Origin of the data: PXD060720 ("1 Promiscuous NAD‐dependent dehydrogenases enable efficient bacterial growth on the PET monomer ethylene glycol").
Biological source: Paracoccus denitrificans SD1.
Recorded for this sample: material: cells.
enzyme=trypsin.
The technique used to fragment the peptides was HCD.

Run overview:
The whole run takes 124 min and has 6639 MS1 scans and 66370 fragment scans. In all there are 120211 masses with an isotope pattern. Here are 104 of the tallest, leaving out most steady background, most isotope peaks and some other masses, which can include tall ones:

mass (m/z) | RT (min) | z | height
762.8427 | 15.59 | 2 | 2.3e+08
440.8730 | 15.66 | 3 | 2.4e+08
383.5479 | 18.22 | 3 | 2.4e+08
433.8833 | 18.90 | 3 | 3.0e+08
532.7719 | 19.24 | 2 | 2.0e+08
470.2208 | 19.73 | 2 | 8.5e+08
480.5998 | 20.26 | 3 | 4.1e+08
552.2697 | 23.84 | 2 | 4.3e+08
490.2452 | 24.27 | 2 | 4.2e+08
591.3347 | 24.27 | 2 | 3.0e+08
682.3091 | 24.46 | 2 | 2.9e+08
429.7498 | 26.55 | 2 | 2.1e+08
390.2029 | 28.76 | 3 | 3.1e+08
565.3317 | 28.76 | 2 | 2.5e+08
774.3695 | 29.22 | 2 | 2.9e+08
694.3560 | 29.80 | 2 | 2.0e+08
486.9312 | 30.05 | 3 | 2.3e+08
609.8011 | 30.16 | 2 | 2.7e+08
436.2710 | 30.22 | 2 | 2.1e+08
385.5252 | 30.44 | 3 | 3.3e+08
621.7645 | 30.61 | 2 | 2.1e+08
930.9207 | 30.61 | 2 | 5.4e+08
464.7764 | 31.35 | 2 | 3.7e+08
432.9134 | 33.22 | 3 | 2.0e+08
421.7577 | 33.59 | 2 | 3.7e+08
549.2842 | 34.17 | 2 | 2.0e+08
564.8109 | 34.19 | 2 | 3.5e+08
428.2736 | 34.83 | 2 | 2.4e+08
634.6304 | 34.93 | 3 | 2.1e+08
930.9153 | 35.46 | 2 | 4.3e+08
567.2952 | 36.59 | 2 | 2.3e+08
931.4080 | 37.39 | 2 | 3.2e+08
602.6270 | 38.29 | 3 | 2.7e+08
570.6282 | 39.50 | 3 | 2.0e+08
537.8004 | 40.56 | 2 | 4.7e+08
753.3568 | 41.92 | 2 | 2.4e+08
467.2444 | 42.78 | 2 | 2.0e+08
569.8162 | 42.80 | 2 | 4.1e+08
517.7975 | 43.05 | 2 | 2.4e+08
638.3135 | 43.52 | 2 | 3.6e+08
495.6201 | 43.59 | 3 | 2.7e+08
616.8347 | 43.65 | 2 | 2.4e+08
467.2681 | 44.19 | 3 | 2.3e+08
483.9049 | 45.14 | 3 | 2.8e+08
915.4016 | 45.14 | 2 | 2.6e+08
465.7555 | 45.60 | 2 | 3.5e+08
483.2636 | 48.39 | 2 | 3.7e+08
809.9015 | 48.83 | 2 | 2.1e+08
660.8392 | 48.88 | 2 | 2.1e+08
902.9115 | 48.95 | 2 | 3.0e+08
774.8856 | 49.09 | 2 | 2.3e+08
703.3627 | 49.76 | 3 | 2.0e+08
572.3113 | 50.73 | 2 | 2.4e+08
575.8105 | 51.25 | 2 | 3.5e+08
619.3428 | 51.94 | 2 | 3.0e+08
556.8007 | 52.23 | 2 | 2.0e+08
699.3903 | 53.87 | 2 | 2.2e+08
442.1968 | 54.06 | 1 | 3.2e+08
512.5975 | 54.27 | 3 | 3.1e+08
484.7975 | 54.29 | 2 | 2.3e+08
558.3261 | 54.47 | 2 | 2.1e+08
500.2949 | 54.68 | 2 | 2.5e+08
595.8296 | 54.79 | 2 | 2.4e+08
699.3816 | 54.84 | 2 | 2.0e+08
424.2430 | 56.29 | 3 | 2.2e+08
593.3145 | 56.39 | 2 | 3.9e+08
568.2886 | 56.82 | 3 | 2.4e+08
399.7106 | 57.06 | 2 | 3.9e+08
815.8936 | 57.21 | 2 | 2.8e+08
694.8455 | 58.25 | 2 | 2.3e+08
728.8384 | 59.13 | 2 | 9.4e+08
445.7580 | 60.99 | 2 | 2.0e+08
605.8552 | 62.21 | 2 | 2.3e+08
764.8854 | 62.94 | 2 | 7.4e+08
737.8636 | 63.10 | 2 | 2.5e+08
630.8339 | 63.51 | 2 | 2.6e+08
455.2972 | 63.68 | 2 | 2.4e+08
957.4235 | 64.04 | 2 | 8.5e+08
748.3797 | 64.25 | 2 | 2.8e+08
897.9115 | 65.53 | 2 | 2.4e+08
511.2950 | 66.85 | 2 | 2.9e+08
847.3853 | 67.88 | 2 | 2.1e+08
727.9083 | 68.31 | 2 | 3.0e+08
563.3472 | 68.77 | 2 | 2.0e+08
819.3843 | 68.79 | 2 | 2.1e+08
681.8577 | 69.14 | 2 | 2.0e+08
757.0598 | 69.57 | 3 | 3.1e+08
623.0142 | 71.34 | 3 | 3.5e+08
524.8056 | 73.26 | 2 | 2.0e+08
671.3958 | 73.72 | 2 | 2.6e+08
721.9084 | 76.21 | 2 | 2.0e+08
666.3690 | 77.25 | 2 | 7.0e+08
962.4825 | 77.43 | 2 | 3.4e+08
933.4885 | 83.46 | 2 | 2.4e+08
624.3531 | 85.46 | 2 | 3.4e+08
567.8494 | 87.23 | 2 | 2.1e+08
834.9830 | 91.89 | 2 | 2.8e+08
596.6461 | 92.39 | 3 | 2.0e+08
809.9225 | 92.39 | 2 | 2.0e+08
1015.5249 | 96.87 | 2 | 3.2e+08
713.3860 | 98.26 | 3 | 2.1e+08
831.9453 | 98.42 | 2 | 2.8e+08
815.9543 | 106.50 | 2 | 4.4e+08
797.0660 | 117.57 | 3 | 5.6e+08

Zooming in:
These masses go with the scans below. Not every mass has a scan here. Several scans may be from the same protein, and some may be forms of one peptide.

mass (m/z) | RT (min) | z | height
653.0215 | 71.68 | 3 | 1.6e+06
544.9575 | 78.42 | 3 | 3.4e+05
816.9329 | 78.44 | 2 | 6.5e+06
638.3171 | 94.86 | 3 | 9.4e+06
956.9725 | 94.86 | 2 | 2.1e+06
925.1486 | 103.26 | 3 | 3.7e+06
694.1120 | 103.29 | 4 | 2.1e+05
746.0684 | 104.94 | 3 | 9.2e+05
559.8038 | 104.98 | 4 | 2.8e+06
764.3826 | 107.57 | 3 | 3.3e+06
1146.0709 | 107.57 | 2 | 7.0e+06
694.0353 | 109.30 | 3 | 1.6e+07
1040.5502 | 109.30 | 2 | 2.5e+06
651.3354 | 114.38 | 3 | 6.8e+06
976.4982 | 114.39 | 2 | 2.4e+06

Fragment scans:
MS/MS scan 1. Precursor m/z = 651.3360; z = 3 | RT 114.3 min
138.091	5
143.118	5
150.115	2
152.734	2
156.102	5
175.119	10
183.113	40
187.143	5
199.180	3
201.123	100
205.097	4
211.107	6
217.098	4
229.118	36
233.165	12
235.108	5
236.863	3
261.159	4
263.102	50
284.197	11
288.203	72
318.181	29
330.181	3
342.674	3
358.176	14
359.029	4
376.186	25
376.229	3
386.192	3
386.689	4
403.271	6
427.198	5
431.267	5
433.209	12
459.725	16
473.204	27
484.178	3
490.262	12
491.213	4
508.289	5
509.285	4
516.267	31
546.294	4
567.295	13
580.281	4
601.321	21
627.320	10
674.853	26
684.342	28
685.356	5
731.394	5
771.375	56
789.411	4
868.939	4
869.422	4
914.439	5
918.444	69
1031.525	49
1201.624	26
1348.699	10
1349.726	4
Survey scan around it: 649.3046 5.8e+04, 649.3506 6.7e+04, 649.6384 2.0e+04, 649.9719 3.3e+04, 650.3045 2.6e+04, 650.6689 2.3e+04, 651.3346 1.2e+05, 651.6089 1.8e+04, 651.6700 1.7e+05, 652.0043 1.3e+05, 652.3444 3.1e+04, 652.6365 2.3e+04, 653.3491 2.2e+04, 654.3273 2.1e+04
Suggested sequence: EVFDLFGILFSGHSDLR
Probability: 99%
From: NADH-quinone oxidoreductase chain 5 (nqo5, P29917)
Annotation:
y1 175.119
a2 201.123
int. FG 205.097
b2-H2O 211.107
int. FS-H2O 217.098
b2 229.118
int. LF-CO 233.165
int. FS 235.108
int. LF 261.159
int. FD 263.102
int. GIL 284.197
y2 288.203
int. LFG 318.181
y6 2+ 342.674
b3-H2O 358.176
b3 376.186
y7 2+ 386.192
int. LFGI 431.267
int. DLFG 433.209
y8 2+ 459.725
b4-H2O 473.204
y4 490.262
b4 491.213
y9 2+ 516.267
y11 2+ 601.321
y5 627.320
y12 2+ 674.853
y6 684.342
y13 2+ 731.394
y7 771.375
y8 918.444
y9 1031.525
y11 1201.624
y12 1348.699

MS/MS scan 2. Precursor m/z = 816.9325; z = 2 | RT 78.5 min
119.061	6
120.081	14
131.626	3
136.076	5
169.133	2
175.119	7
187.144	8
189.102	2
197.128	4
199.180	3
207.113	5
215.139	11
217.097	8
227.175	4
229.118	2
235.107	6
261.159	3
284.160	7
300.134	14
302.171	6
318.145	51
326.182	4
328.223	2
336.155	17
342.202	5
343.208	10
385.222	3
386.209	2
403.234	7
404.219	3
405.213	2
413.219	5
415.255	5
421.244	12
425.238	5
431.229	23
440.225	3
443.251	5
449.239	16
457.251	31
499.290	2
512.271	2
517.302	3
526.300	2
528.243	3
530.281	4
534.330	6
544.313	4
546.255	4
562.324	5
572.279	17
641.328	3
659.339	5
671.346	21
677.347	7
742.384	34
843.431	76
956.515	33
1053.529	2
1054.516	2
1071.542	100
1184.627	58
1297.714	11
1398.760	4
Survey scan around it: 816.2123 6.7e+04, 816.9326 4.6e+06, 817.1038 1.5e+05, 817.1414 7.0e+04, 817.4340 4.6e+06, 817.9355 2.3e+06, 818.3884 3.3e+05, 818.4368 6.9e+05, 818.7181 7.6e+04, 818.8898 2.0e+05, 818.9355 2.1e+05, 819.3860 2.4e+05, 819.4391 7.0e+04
Suggested sequence: FSTLIDITAVDNPAR
Probability: 99%
From: NADH-quinone oxidoreductase chain 5 (nqo5, P29917)
Annotation:
imm F 120.081
y1 175.119
int. TL-CO 187.144
int. TL-H2O 197.128
int. LI-CO 199.180
a2 207.113
int. TL 215.139
b2-H2O 217.097
int. LI 227.175
int. ID 229.118
b2 235.107
int. STL-H2O 284.160
int. STL 302.171
b3-H2O 318.145
y3-NH3 326.182
int. TLI 328.223
b3 336.155
int. LID 342.202
y3 343.208
int. STLI 415.255
a4 421.244
b4-H2O 431.229
y4-NH3 440.225
int. TLID 443.251
b4 449.239
y4 457.251
a5 534.330
b5-H2O 544.313
b5 562.324
y5 572.279
b6-H2O 659.339
y6 671.346
b6 677.347
y7 742.384
y8 843.431
y9 956.515
y10-H2O 1053.529
y10-NH3 1054.516
y10 1071.542
y11 1184.627
y12 1297.714
y13 1398.760

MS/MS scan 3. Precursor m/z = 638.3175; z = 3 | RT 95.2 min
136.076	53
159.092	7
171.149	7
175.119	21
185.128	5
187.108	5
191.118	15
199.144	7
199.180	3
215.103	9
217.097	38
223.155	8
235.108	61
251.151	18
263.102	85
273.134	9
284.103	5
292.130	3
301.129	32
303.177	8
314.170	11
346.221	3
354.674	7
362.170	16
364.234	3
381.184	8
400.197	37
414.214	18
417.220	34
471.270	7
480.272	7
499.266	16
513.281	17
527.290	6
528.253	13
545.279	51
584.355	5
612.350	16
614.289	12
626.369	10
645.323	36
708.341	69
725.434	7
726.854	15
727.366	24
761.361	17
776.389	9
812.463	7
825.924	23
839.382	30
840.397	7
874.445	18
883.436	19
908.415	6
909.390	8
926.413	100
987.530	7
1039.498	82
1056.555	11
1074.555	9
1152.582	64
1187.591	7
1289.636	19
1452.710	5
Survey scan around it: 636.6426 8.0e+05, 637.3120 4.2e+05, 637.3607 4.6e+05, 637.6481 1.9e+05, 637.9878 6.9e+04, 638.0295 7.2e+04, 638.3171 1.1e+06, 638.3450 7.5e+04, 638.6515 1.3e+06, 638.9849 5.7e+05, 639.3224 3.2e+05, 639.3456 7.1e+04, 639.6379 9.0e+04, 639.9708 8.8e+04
Suggested sequence: FDVVYHLLSMYQNQR
Probability: 99%
From: NADH-quinone oxidoreductase chain 5 (nqo5, P29917)
Annotation:
imm Y 136.076
int. VV-CO 171.149
y1 175.119
int. DV-CO 187.108
int. VV 199.144
int. DV 215.103
int. HL-CO 223.155
a2 235.108
int. HL 251.151
b2 263.102
int. YH-CO 273.134
int. YQ 292.130
int. YH 301.129
y2 303.177
int. DVV 314.170
y5 2+ 354.674
b3 362.170
int. HLL 364.234
b6 2+ 381.184
y3-NH3 400.197
int. YHL 414.214
y3 417.220
int. VVYH 499.266
int. VYHL 513.281
y4-NH3 528.253
y4 545.279
y10 2+ 645.323
y5 708.341
y11 2+ 726.854
b6 761.361
y12 2+ 776.389
y13 2+ 825.924
y6 839.382
b7 874.445
y14 2+ 883.436
y7-NH3 909.390
y7 926.413
b8 987.530
y8 1039.498
b9-H2O 1056.555
b9 1074.555
y9 1152.582
b10-H2O 1187.591
y10 1289.636
y11 1452.710

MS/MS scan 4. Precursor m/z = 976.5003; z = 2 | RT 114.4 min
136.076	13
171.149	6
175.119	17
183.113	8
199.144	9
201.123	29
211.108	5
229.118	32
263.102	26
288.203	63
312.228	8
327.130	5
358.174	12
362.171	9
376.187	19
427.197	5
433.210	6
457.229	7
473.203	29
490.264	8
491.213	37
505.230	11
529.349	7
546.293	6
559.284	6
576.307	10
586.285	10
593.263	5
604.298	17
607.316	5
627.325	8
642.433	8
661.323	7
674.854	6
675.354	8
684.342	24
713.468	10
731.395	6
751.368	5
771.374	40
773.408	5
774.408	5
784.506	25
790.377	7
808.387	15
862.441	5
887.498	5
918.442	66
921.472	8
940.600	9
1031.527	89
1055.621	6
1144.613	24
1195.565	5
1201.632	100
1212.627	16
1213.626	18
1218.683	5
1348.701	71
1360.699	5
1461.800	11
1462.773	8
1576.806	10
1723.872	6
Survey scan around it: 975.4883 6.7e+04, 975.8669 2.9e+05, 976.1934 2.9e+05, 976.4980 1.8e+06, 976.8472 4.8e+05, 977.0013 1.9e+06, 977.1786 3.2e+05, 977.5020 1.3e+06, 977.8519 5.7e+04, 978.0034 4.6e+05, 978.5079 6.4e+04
The same neutral mass as scan 1, at another charge and at about the same time. The peaks in common include scan 1's y6, y7, y8, y9, y11, y12, y12 2+ and y13 2+.
Suggested sequence: EVFDLFGILFSGHSDLR
Probability: 99%
From: NADH-quinone oxidoreductase chain 5 (nqo5, P29917)
Annotation:
y1 175.119
a2 201.123
b2-H2O 211.108
b2 229.118
int. FD 263.102
y2 288.203
b3-H2O 358.174
int. VFD 362.171
b3 376.187
int. DLFG 433.210
b4-H2O 473.203
y4 490.264
b4 491.213
a5 576.307
b5-H2O 586.285
b5 604.298
y5 627.325
y12 2+ 674.854
y12 2+ M+1 675.354
y6 684.342
y13 2+ 731.395
b6 751.368
y7 771.374
b7-H2O 790.377
b7 808.387
y15 2+ 862.441
y8 918.442
b8 921.472
y9 1031.527
y10 1144.613
y11 1201.632
y12 1348.701
y14 1576.806
y15 1723.872

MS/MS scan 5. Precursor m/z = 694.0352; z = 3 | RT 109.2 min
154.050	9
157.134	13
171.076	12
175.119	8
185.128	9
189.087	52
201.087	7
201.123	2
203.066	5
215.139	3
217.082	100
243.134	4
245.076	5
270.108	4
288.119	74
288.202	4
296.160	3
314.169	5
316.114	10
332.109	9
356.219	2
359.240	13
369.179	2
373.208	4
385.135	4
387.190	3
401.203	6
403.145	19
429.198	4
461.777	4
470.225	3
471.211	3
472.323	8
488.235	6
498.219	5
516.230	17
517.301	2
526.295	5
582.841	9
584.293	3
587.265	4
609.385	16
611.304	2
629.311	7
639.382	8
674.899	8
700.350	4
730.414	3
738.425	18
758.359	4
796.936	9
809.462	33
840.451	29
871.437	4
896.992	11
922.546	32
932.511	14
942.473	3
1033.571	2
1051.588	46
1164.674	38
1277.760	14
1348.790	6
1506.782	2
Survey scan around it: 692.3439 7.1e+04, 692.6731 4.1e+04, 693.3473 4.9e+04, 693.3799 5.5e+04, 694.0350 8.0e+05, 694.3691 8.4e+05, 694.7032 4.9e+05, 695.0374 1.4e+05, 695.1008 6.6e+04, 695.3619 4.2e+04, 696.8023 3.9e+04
Suggested sequence: SEALSDEALLELAEHIALR
Probability: 99%
From: a variant or close relative of NADH-quinone oxidoreductase chain 5 (nqo5, P29917)
Annotation:
int. AL-CO 157.134
y1 175.119
int. AL 185.128
a2 189.087
int. EA 201.087
int. LS 201.123
int. SD 203.066
int. LE-CO 215.139
b2 217.082
int. LE 243.134
int. DE 245.076
b3-H2O 270.108
b3 288.119
y2 288.202
int. EAL-H2O 296.160
int. EAL 314.169
int. DEA 316.114
int. SDE 332.109
int. LLE 356.219
y3 359.240
a4 373.208
int. ALSD 387.190
b4 401.203
int. SDEA 403.145
int. DEAL 429.198
y8 2+ 461.777
b5-H2O 470.225
y4 472.323
b5 488.235
y9 2+ 526.295
y10 2+ 582.841
y5 609.385
y11 2+ 639.382
y12 2+ 674.899
y13-H2O 2+ 730.414
y6 738.425
y14 2+ 796.936
y7 809.462
y15 2+ 840.451
y16 2+ 896.992
y8 922.546
y17 2+ 932.511
y9-H2O 1033.571
y9 1051.588
y10 1164.674
y11 1277.760
y12 1348.790

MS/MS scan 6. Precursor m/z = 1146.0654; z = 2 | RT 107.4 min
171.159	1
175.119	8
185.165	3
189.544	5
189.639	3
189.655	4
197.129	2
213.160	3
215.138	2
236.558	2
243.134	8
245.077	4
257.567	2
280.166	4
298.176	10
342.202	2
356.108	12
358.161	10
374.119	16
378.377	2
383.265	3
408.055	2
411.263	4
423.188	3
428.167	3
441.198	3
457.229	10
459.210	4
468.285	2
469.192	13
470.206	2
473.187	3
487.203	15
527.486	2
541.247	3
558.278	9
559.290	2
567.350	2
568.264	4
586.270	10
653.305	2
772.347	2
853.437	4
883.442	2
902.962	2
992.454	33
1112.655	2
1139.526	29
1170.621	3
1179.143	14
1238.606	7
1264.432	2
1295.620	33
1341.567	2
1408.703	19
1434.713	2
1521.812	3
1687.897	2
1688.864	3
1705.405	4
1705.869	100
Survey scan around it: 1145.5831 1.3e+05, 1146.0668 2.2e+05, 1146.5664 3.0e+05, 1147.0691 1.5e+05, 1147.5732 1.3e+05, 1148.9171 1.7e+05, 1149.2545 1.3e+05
Suggested sequence: EDELVPSLIGVFPGANWYER
Probability: 99%
From: NADH-quinone oxidoreductase chain 5 (nqo5, P29917)
Annotation:
y1 175.119
int. LV-CO 185.165
int. VP 197.129
int. LV 213.160
int. EL-CO 215.138
int. EL 243.134
b2 245.077
int. PSL-H2O 280.166
int. PSL 298.176
int. ELV 342.202
b3-H2O 356.108
int. DEL 358.161
b3 374.119
int. LIGV 383.265
int. PSLI 411.263
int. DELV 457.229
a4 459.210
int. PSLIG 468.285
b4-H2O 469.192
b4 487.203
a5 558.278
int. PSLIGV 567.350
b5-H2O 568.264
b5 586.270
y4 653.305
y15 2+ 853.437
b8 883.442
y16 2+ 902.962
y8 992.454
y9 1139.526
y10 1238.606
y11 1295.620
y12 1408.703
y15-NH3 1688.864
y15 1705.869

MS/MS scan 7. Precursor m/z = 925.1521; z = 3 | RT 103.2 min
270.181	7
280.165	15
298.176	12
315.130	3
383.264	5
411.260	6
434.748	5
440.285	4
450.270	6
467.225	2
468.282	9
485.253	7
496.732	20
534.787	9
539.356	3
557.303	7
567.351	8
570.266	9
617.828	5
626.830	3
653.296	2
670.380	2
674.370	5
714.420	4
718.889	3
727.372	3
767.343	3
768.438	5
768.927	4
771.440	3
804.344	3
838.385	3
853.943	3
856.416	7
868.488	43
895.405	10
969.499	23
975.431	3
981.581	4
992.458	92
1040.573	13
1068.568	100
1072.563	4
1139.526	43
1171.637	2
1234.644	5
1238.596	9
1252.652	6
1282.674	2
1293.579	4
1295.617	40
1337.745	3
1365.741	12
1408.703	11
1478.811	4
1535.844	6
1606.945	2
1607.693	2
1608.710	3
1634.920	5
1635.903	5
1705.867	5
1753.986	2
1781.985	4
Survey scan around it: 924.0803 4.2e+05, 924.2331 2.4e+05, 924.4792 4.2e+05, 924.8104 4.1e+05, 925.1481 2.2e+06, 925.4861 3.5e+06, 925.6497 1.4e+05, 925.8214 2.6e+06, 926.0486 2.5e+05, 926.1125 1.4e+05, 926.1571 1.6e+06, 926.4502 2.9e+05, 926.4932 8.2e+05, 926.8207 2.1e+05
Compared with scan 6, this peptide measures about 482.32 Da heavier. Shared peaks include that scan's y8, y9, y10, y11, y12 and y15. Moved by the same mass: that scan's b4 to 969.499 (b8 here), b5 to 1068.568 (b9 here), b8 to 1365.741 (b12 here).
Suggested sequence: VQVREDELVPSLIGVFPGANWYER
Probability: 99%
From: NADH-quinone oxidoreductase chain 5 (nqo5, P29917)
Annotation:
int. IGV 270.181
int. PSL-H2O 280.165
int. PSL 298.176
int. LIGV 383.264
int. PSLI 411.260
y3 467.225
int. PSLIG 468.282
b8 2+ 485.253
y8 2+ 496.732
b9 2+ 534.787
int. PSLIGV 567.351
y9 2+ 570.266
b11-H2O 2+ 617.828
b11 2+ 626.830
b12-H2O 2+ 674.370
b6 727.372
y5 767.343
y6 838.385
b7 856.416
y7 895.405
b8 969.499
y8-NH3 975.431
y8 992.458
a9 1040.573
b9 1068.568
y9 1139.526
b11-H2O 1234.644
y10 1238.596
b11 1252.652
y11 1295.617
a12 1337.745
b12 1365.741
y12 1408.703
b13 1478.811
b14 1535.844
b15 1634.920
y15 1705.867
a16 1753.986
b16 1781.985
Apparently also in the isolation window: YADGSFFDKYVAQDWLPTLPDVAR, charge 3, m/z 925.45; its peaks: y5 557.303, y7 771.440, y8 868.488, y11 1282.674, b11 1293.579, b14 1607.693

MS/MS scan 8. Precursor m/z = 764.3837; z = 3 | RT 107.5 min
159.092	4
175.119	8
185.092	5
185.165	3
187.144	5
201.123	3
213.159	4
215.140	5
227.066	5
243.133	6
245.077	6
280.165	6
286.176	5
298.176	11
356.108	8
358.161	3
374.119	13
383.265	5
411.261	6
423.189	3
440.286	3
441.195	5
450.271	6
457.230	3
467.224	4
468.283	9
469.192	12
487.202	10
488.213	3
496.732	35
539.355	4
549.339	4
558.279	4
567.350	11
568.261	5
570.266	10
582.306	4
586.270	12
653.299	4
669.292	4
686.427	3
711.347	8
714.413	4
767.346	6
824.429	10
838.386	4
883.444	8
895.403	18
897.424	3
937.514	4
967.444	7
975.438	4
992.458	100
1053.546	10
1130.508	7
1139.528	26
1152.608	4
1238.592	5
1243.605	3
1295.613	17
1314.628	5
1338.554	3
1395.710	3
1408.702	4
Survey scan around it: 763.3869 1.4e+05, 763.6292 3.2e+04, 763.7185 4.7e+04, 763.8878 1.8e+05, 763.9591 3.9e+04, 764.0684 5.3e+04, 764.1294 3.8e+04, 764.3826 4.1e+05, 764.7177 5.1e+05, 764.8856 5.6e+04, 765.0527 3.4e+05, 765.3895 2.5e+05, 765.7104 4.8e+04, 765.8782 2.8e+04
Same neutral mass as scan 6, at another charge and at about the same time. Recurring here: scan 6's b8, y1, y4, y8, y9, y10, y11 and y12.
Suggested sequence: EDELVPSLIGVFPGANWYER
Probability: 99%
From: NADH-quinone oxidoreductase chain 5 (nqo5, P29917)
Annotation:
imm W 159.092
y1 175.119
int. PS 185.092
int. LV-CO 185.165
int. SL 201.123
int. LV 213.159
int. EL-CO 215.140
b2-H2O 227.066
int. EL 243.133
b2 245.077
int. PSL-H2O 280.165
int. PSL 298.176
b3-H2O 356.108
int. DEL 358.161
b3 374.119
int. LIGV 383.265
int. PSLI 411.261
int. DELV 457.230
y3 467.224
int. PSLIG 468.283
b4-H2O 469.192
b4 487.202
y8-NH3 2+ 488.213
y8 2+ 496.732
a5 558.279
int. PSLIGV 567.350
b5-H2O 568.261
y9 2+ 570.266
b5 586.270
y4 653.299
y5 767.346
y6 838.386
b8 883.444
y7 895.403
y8-NH3 975.438
y8 992.458
b10 1053.546
y9 1139.528
b11 1152.608
y10 1238.592
y11 1295.613
y12 1408.702

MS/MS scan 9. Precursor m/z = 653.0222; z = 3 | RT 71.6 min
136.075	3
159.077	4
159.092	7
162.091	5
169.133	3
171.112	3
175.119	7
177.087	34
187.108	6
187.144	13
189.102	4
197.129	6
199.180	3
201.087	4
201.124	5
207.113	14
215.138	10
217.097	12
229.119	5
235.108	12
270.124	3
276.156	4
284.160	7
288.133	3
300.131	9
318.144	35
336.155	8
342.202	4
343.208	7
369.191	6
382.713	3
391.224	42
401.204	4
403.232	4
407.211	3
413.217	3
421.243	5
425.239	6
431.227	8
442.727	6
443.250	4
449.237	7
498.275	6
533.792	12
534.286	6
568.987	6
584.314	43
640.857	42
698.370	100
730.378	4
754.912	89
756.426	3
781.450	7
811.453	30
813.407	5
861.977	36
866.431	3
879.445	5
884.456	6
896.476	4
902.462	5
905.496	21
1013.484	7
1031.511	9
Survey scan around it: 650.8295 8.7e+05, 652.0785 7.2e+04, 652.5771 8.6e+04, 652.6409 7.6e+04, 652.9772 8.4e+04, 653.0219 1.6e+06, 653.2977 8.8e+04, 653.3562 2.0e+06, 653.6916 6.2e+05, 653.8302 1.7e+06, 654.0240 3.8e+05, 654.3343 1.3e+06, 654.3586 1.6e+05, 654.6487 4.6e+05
Against scan 2, this peptide measures about 324.19 Da heavier. Shared peaks include scan 2's b2, b3, b4, y1 and y3. Moved by the same mass: scan 2's y4 to 781.450 (y7 here), y5 to 896.476 (y8 here).
Suggested sequence: FSTLIDITAVDNPARPAR
Probability: 99%
From: NADH-quinone oxidoreductase chain 5 (nqo5, P29917)
Annotation:
int. AV 171.112
y1 175.119
int. TL-CO 187.144
int. TL-H2O 197.129
int. ID-CO 201.124
a2 207.113
int. TL 215.138
b2-H2O 217.097
int. ID 229.119
b2 235.108
b3-H2O 318.144
b3 336.155
int. LID 342.202
y3 343.208
y7-NH3 2+ 382.713
y7 2+ 391.224
int. DITA 401.204
a4 421.243
b4-H2O 431.227
int. TLID 443.250
b4 449.237
y9 2+ 498.275
y10 2+ 533.792
y11 2+ 584.314
y12 2+ 640.857
y13 2+ 698.370
y14 2+ 754.912
y7 781.450
y15 2+ 811.453
y16 2+ 861.977
y8-NH3 879.445
y8 896.476
y17 2+ 905.496

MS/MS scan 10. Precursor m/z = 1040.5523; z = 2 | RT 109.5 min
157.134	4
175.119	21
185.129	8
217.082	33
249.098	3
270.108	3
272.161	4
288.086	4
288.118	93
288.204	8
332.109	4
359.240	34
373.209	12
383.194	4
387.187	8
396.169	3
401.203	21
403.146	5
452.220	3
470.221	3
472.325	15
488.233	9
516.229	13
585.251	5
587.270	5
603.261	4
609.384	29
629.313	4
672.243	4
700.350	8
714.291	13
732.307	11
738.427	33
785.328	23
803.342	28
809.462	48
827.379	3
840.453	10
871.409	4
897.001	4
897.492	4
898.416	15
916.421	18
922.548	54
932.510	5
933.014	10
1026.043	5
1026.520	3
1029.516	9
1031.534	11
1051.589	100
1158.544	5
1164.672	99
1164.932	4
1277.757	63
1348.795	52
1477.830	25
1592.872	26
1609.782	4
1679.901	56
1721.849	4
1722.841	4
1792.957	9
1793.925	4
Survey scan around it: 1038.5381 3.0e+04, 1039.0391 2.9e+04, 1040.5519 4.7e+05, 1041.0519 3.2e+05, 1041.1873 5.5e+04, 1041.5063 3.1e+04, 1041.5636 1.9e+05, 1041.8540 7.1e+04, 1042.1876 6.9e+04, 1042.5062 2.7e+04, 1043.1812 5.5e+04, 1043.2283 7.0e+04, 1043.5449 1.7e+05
Same neutral mass as scan 5, in a different charge state and at about the same time. The peaks in common include scan 5's y8, y9, y10, y11, y12, y15 2+, y16 2+ and y17 2+.
Suggested sequence: SEALSDEALLELAEHIALR
Probability: 99%
From: a variant or close relative of NADH-quinone oxidoreductase chain 5 (nqo5, P29917)
Annotation:
int. AL-CO 157.134
y1 175.119
int. AL 185.129
b2 217.082
b3-H2O 270.108
int. ALS 272.161
b3 288.118
y2 288.204
int. SDE 332.109
y3 359.240
a4 373.209
b4-H2O 383.194
int. ALSD 387.187
b4 401.203
int. SDEA 403.146
b5-H2O 470.221
y4 472.325
b5 488.233
b6-H2O 585.251
b6 603.261
y5 609.384
b7-H2O 714.291
b7 732.307
y6 738.427
b8-H2O 785.328
b8 803.342
y7 809.462
y15 2+ 840.453
y16 2+ 897.001
b9-H2O 898.416
b9 916.421
y8 922.548
y17 2+ 932.510
y17 2+ M+1 933.014
b10 1029.516
precursor-H2O 2+ 1031.534
y9 1051.589
b11 1158.544
y10 1164.672
y11 1277.757
y12 1348.795
y13 1477.830
y14 1592.872
y15 1679.901
b16 1721.849
b16 M+1 1722.841

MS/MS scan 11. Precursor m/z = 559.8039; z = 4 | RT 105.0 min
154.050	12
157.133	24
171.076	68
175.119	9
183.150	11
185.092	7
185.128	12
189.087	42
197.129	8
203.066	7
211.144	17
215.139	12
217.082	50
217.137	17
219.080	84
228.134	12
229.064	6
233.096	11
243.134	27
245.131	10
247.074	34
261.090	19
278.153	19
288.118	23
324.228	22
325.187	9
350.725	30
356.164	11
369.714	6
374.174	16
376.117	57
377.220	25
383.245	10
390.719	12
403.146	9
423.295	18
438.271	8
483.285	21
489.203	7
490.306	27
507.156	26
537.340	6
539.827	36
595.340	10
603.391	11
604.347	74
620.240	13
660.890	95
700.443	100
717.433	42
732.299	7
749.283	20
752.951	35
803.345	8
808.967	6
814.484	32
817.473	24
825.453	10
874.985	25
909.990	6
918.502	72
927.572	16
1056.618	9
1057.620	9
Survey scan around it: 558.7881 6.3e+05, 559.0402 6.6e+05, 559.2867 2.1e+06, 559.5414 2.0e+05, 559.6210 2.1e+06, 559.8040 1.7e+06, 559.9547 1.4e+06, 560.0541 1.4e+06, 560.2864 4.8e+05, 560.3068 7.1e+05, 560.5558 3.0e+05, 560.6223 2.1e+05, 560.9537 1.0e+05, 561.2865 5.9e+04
Against scan 10, this peptide measures about 156.10 Da heavier. Shared peaks include scan 10's b2, b3, b7, b8 and y1. Shifted by that mass, divided by the ion's charge: scan 10's y15 2+ to 918.502 (y16 2+ here).
Suggested sequence: SEALSDEALLELAEHIALRR
Probability: 99%
From: a variant or close relative of NADH-quinone oxidoreductase chain 5 (nqo5, P29917)
Annotation:
y1 175.119
a2 189.087
b2 217.082
b3 288.118
y6 2+ 383.245
int. SDEA 403.146
y8 2+ 483.285
y9 2+ 539.827
y10-H2O 2+ 595.340
y10 2+ 604.347
y11 2+ 660.890
y12 2+ 717.433
b7 732.299
y13 2+ 752.951
b8 803.345
y14 2+ 817.473
y15 2+ 874.985
y16-NH3 2+ 909.990
y16 2+ 918.502

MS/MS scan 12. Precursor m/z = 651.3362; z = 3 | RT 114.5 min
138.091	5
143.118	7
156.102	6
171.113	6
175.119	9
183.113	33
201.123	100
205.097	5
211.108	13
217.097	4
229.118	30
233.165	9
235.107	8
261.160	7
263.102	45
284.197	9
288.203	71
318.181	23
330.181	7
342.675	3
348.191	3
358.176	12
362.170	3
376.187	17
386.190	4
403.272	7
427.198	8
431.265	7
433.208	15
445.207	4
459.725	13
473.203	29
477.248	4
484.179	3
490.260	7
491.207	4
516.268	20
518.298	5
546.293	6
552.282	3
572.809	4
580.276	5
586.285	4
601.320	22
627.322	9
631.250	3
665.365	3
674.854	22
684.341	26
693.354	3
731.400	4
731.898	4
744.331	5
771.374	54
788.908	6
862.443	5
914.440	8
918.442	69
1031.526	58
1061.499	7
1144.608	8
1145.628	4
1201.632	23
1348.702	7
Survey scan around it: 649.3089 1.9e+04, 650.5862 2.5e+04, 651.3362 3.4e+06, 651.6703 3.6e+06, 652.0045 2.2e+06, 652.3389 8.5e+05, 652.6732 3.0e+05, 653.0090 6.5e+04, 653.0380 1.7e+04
Same precursor as scan 1 and at about the same time. Recurring here: that scan's y8 2+, y9, y9 2+, y11, y11 2+, y12, y12 2+ and y13 2+.
Suggested sequence: EVFDLFGILFSGHSDLR
Probability: 99%
From: NADH-quinone oxidoreductase chain 5 (nqo5, P29917)
Annotation:
int. GI-CO 143.118
int. GI 171.113
y1 175.119
a2 201.123
int. FG 205.097
b2-H2O 211.108
int. FS-H2O 217.097
b2 229.118
int. LF-CO 233.165
int. FS 235.107
int. LF 261.160
int. FD 263.102
int. GIL 284.197
y2 288.203
int. LFG 318.181
y6 2+ 342.675
a3 348.191
b3-H2O 358.176
int. VFD 362.170
b3 376.187
y7 2+ 386.190
int. LFGI 431.265
int. DLFG 433.208
y8 2+ 459.725
b4-H2O 473.203
y4 490.260
y9 2+ 516.268
y10 2+ 572.809
b5-H2O 586.285
y11 2+ 601.320
y5 627.322
y12 2+ 674.854
y6 684.341
y13 2+ 731.400
y13 2+ M+1 731.898
y7 771.374
y14 2+ 788.908
y15 2+ 862.443
y8 918.442
y9 1031.526
y10 1144.608
y11 1201.632
y12 1348.702

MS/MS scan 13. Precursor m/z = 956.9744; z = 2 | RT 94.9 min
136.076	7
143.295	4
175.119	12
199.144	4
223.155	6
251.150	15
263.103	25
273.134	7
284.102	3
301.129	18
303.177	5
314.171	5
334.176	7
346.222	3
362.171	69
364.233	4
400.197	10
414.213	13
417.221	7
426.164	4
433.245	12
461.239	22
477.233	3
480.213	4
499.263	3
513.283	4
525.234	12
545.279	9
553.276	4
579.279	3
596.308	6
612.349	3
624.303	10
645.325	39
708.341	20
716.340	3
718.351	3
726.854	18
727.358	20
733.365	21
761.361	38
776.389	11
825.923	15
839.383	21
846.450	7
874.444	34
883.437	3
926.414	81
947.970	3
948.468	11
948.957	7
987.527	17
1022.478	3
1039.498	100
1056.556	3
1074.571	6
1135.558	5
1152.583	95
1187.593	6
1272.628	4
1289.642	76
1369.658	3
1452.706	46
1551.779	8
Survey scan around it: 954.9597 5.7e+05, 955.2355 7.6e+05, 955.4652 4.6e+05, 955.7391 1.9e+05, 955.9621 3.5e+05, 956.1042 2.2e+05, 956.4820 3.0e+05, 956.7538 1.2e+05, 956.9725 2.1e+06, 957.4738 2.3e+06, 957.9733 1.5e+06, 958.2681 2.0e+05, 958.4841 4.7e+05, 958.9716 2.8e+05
Same neutral mass as scan 3, in a different charge state and at about the same time. Shared peaks include that scan's y9, y10, y10 2+, y11, y11 2+, y12 2+, y13 2+ and y14 2+.
Suggested sequence: FDVVYHLLSMYQNQR
Probability: 99%
From: NADH-quinone oxidoreductase chain 5 (nqo5, P29917)
Annotation:
imm Y 136.076
y1 175.119
int. VV 199.144
int. HL-CO 223.155
int. HL 251.150
b2 263.103
int. YH-CO 273.134
int. YH 301.129
y2 303.177
int. DVV 314.171
a3 334.176
b3 362.171
int. HLL 364.233
y3-NH3 400.197
int. YHL 414.213
y3 417.221
a4 433.245
b4 461.239
int. DVVY 477.233
int. VVYH 499.263
int. VYHL 513.283
y4 545.279
a5 596.308
b5 624.303
y10 2+ 645.325
y5 708.341
y11 2+ 726.854
y11 2+ M+1 727.358
a6 733.365
b6 761.361
y12 2+ 776.389
y13 2+ 825.923
y6 839.383
a7 846.450
b7 874.444
y14 2+ 883.437
y7 926.414
precursor-H2O 2+ 947.970
b8 987.527
y8-NH3 1022.478
y8 1039.498
b9-H2O 1056.556
b9 1074.571
y9-NH3 1135.558
y9 1152.583
b10-H2O 1187.593
y10 1289.642
y11 1452.706
y12 1551.779

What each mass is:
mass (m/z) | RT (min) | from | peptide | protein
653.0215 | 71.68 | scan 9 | FSTLIDITAVDNPARPAR | nqo5
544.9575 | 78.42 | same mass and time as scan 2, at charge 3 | FSTLIDITAVDNPAR | nqo5
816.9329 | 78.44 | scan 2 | FSTLIDITAVDNPAR | nqo5
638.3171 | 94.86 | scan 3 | FDVVYHLLSMYQNQR | nqo5
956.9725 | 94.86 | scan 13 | FDVVYHLLSMYQNQR | nqo5
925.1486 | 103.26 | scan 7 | VQVREDELVPSLIGVFPGANWYER | nqo5
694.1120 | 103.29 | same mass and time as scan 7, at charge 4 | VQVREDELVPSLIGVFPGANWYER | nqo5
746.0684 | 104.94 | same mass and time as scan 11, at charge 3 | SEALSDEALLELAEHIALRR | a variant or close relative of nqo5
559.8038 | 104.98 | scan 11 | SEALSDEALLELAEHIALRR | a variant or close relative of nqo5
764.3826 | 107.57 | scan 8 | EDELVPSLIGVFPGANWYER | nqo5
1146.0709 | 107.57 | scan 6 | EDELVPSLIGVFPGANWYER | nqo5
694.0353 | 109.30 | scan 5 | SEALSDEALLELAEHIALR | a variant or close relative of nqo5
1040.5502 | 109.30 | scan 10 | SEALSDEALLELAEHIALR | a variant or close relative of nqo5
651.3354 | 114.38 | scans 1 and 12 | EVFDLFGILFSGHSDLR | nqo5
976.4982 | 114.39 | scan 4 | EVFDLFGILFSGHSDLR | nqo5

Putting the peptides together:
- Scans 1, 2, 3, 4, 5, 6, 7, 8, 9, 10, 11, 12 and 13: 8 peptides of NADH-quinone oxidoreductase chain 5 (nqo5, P29917) or of its close relatives.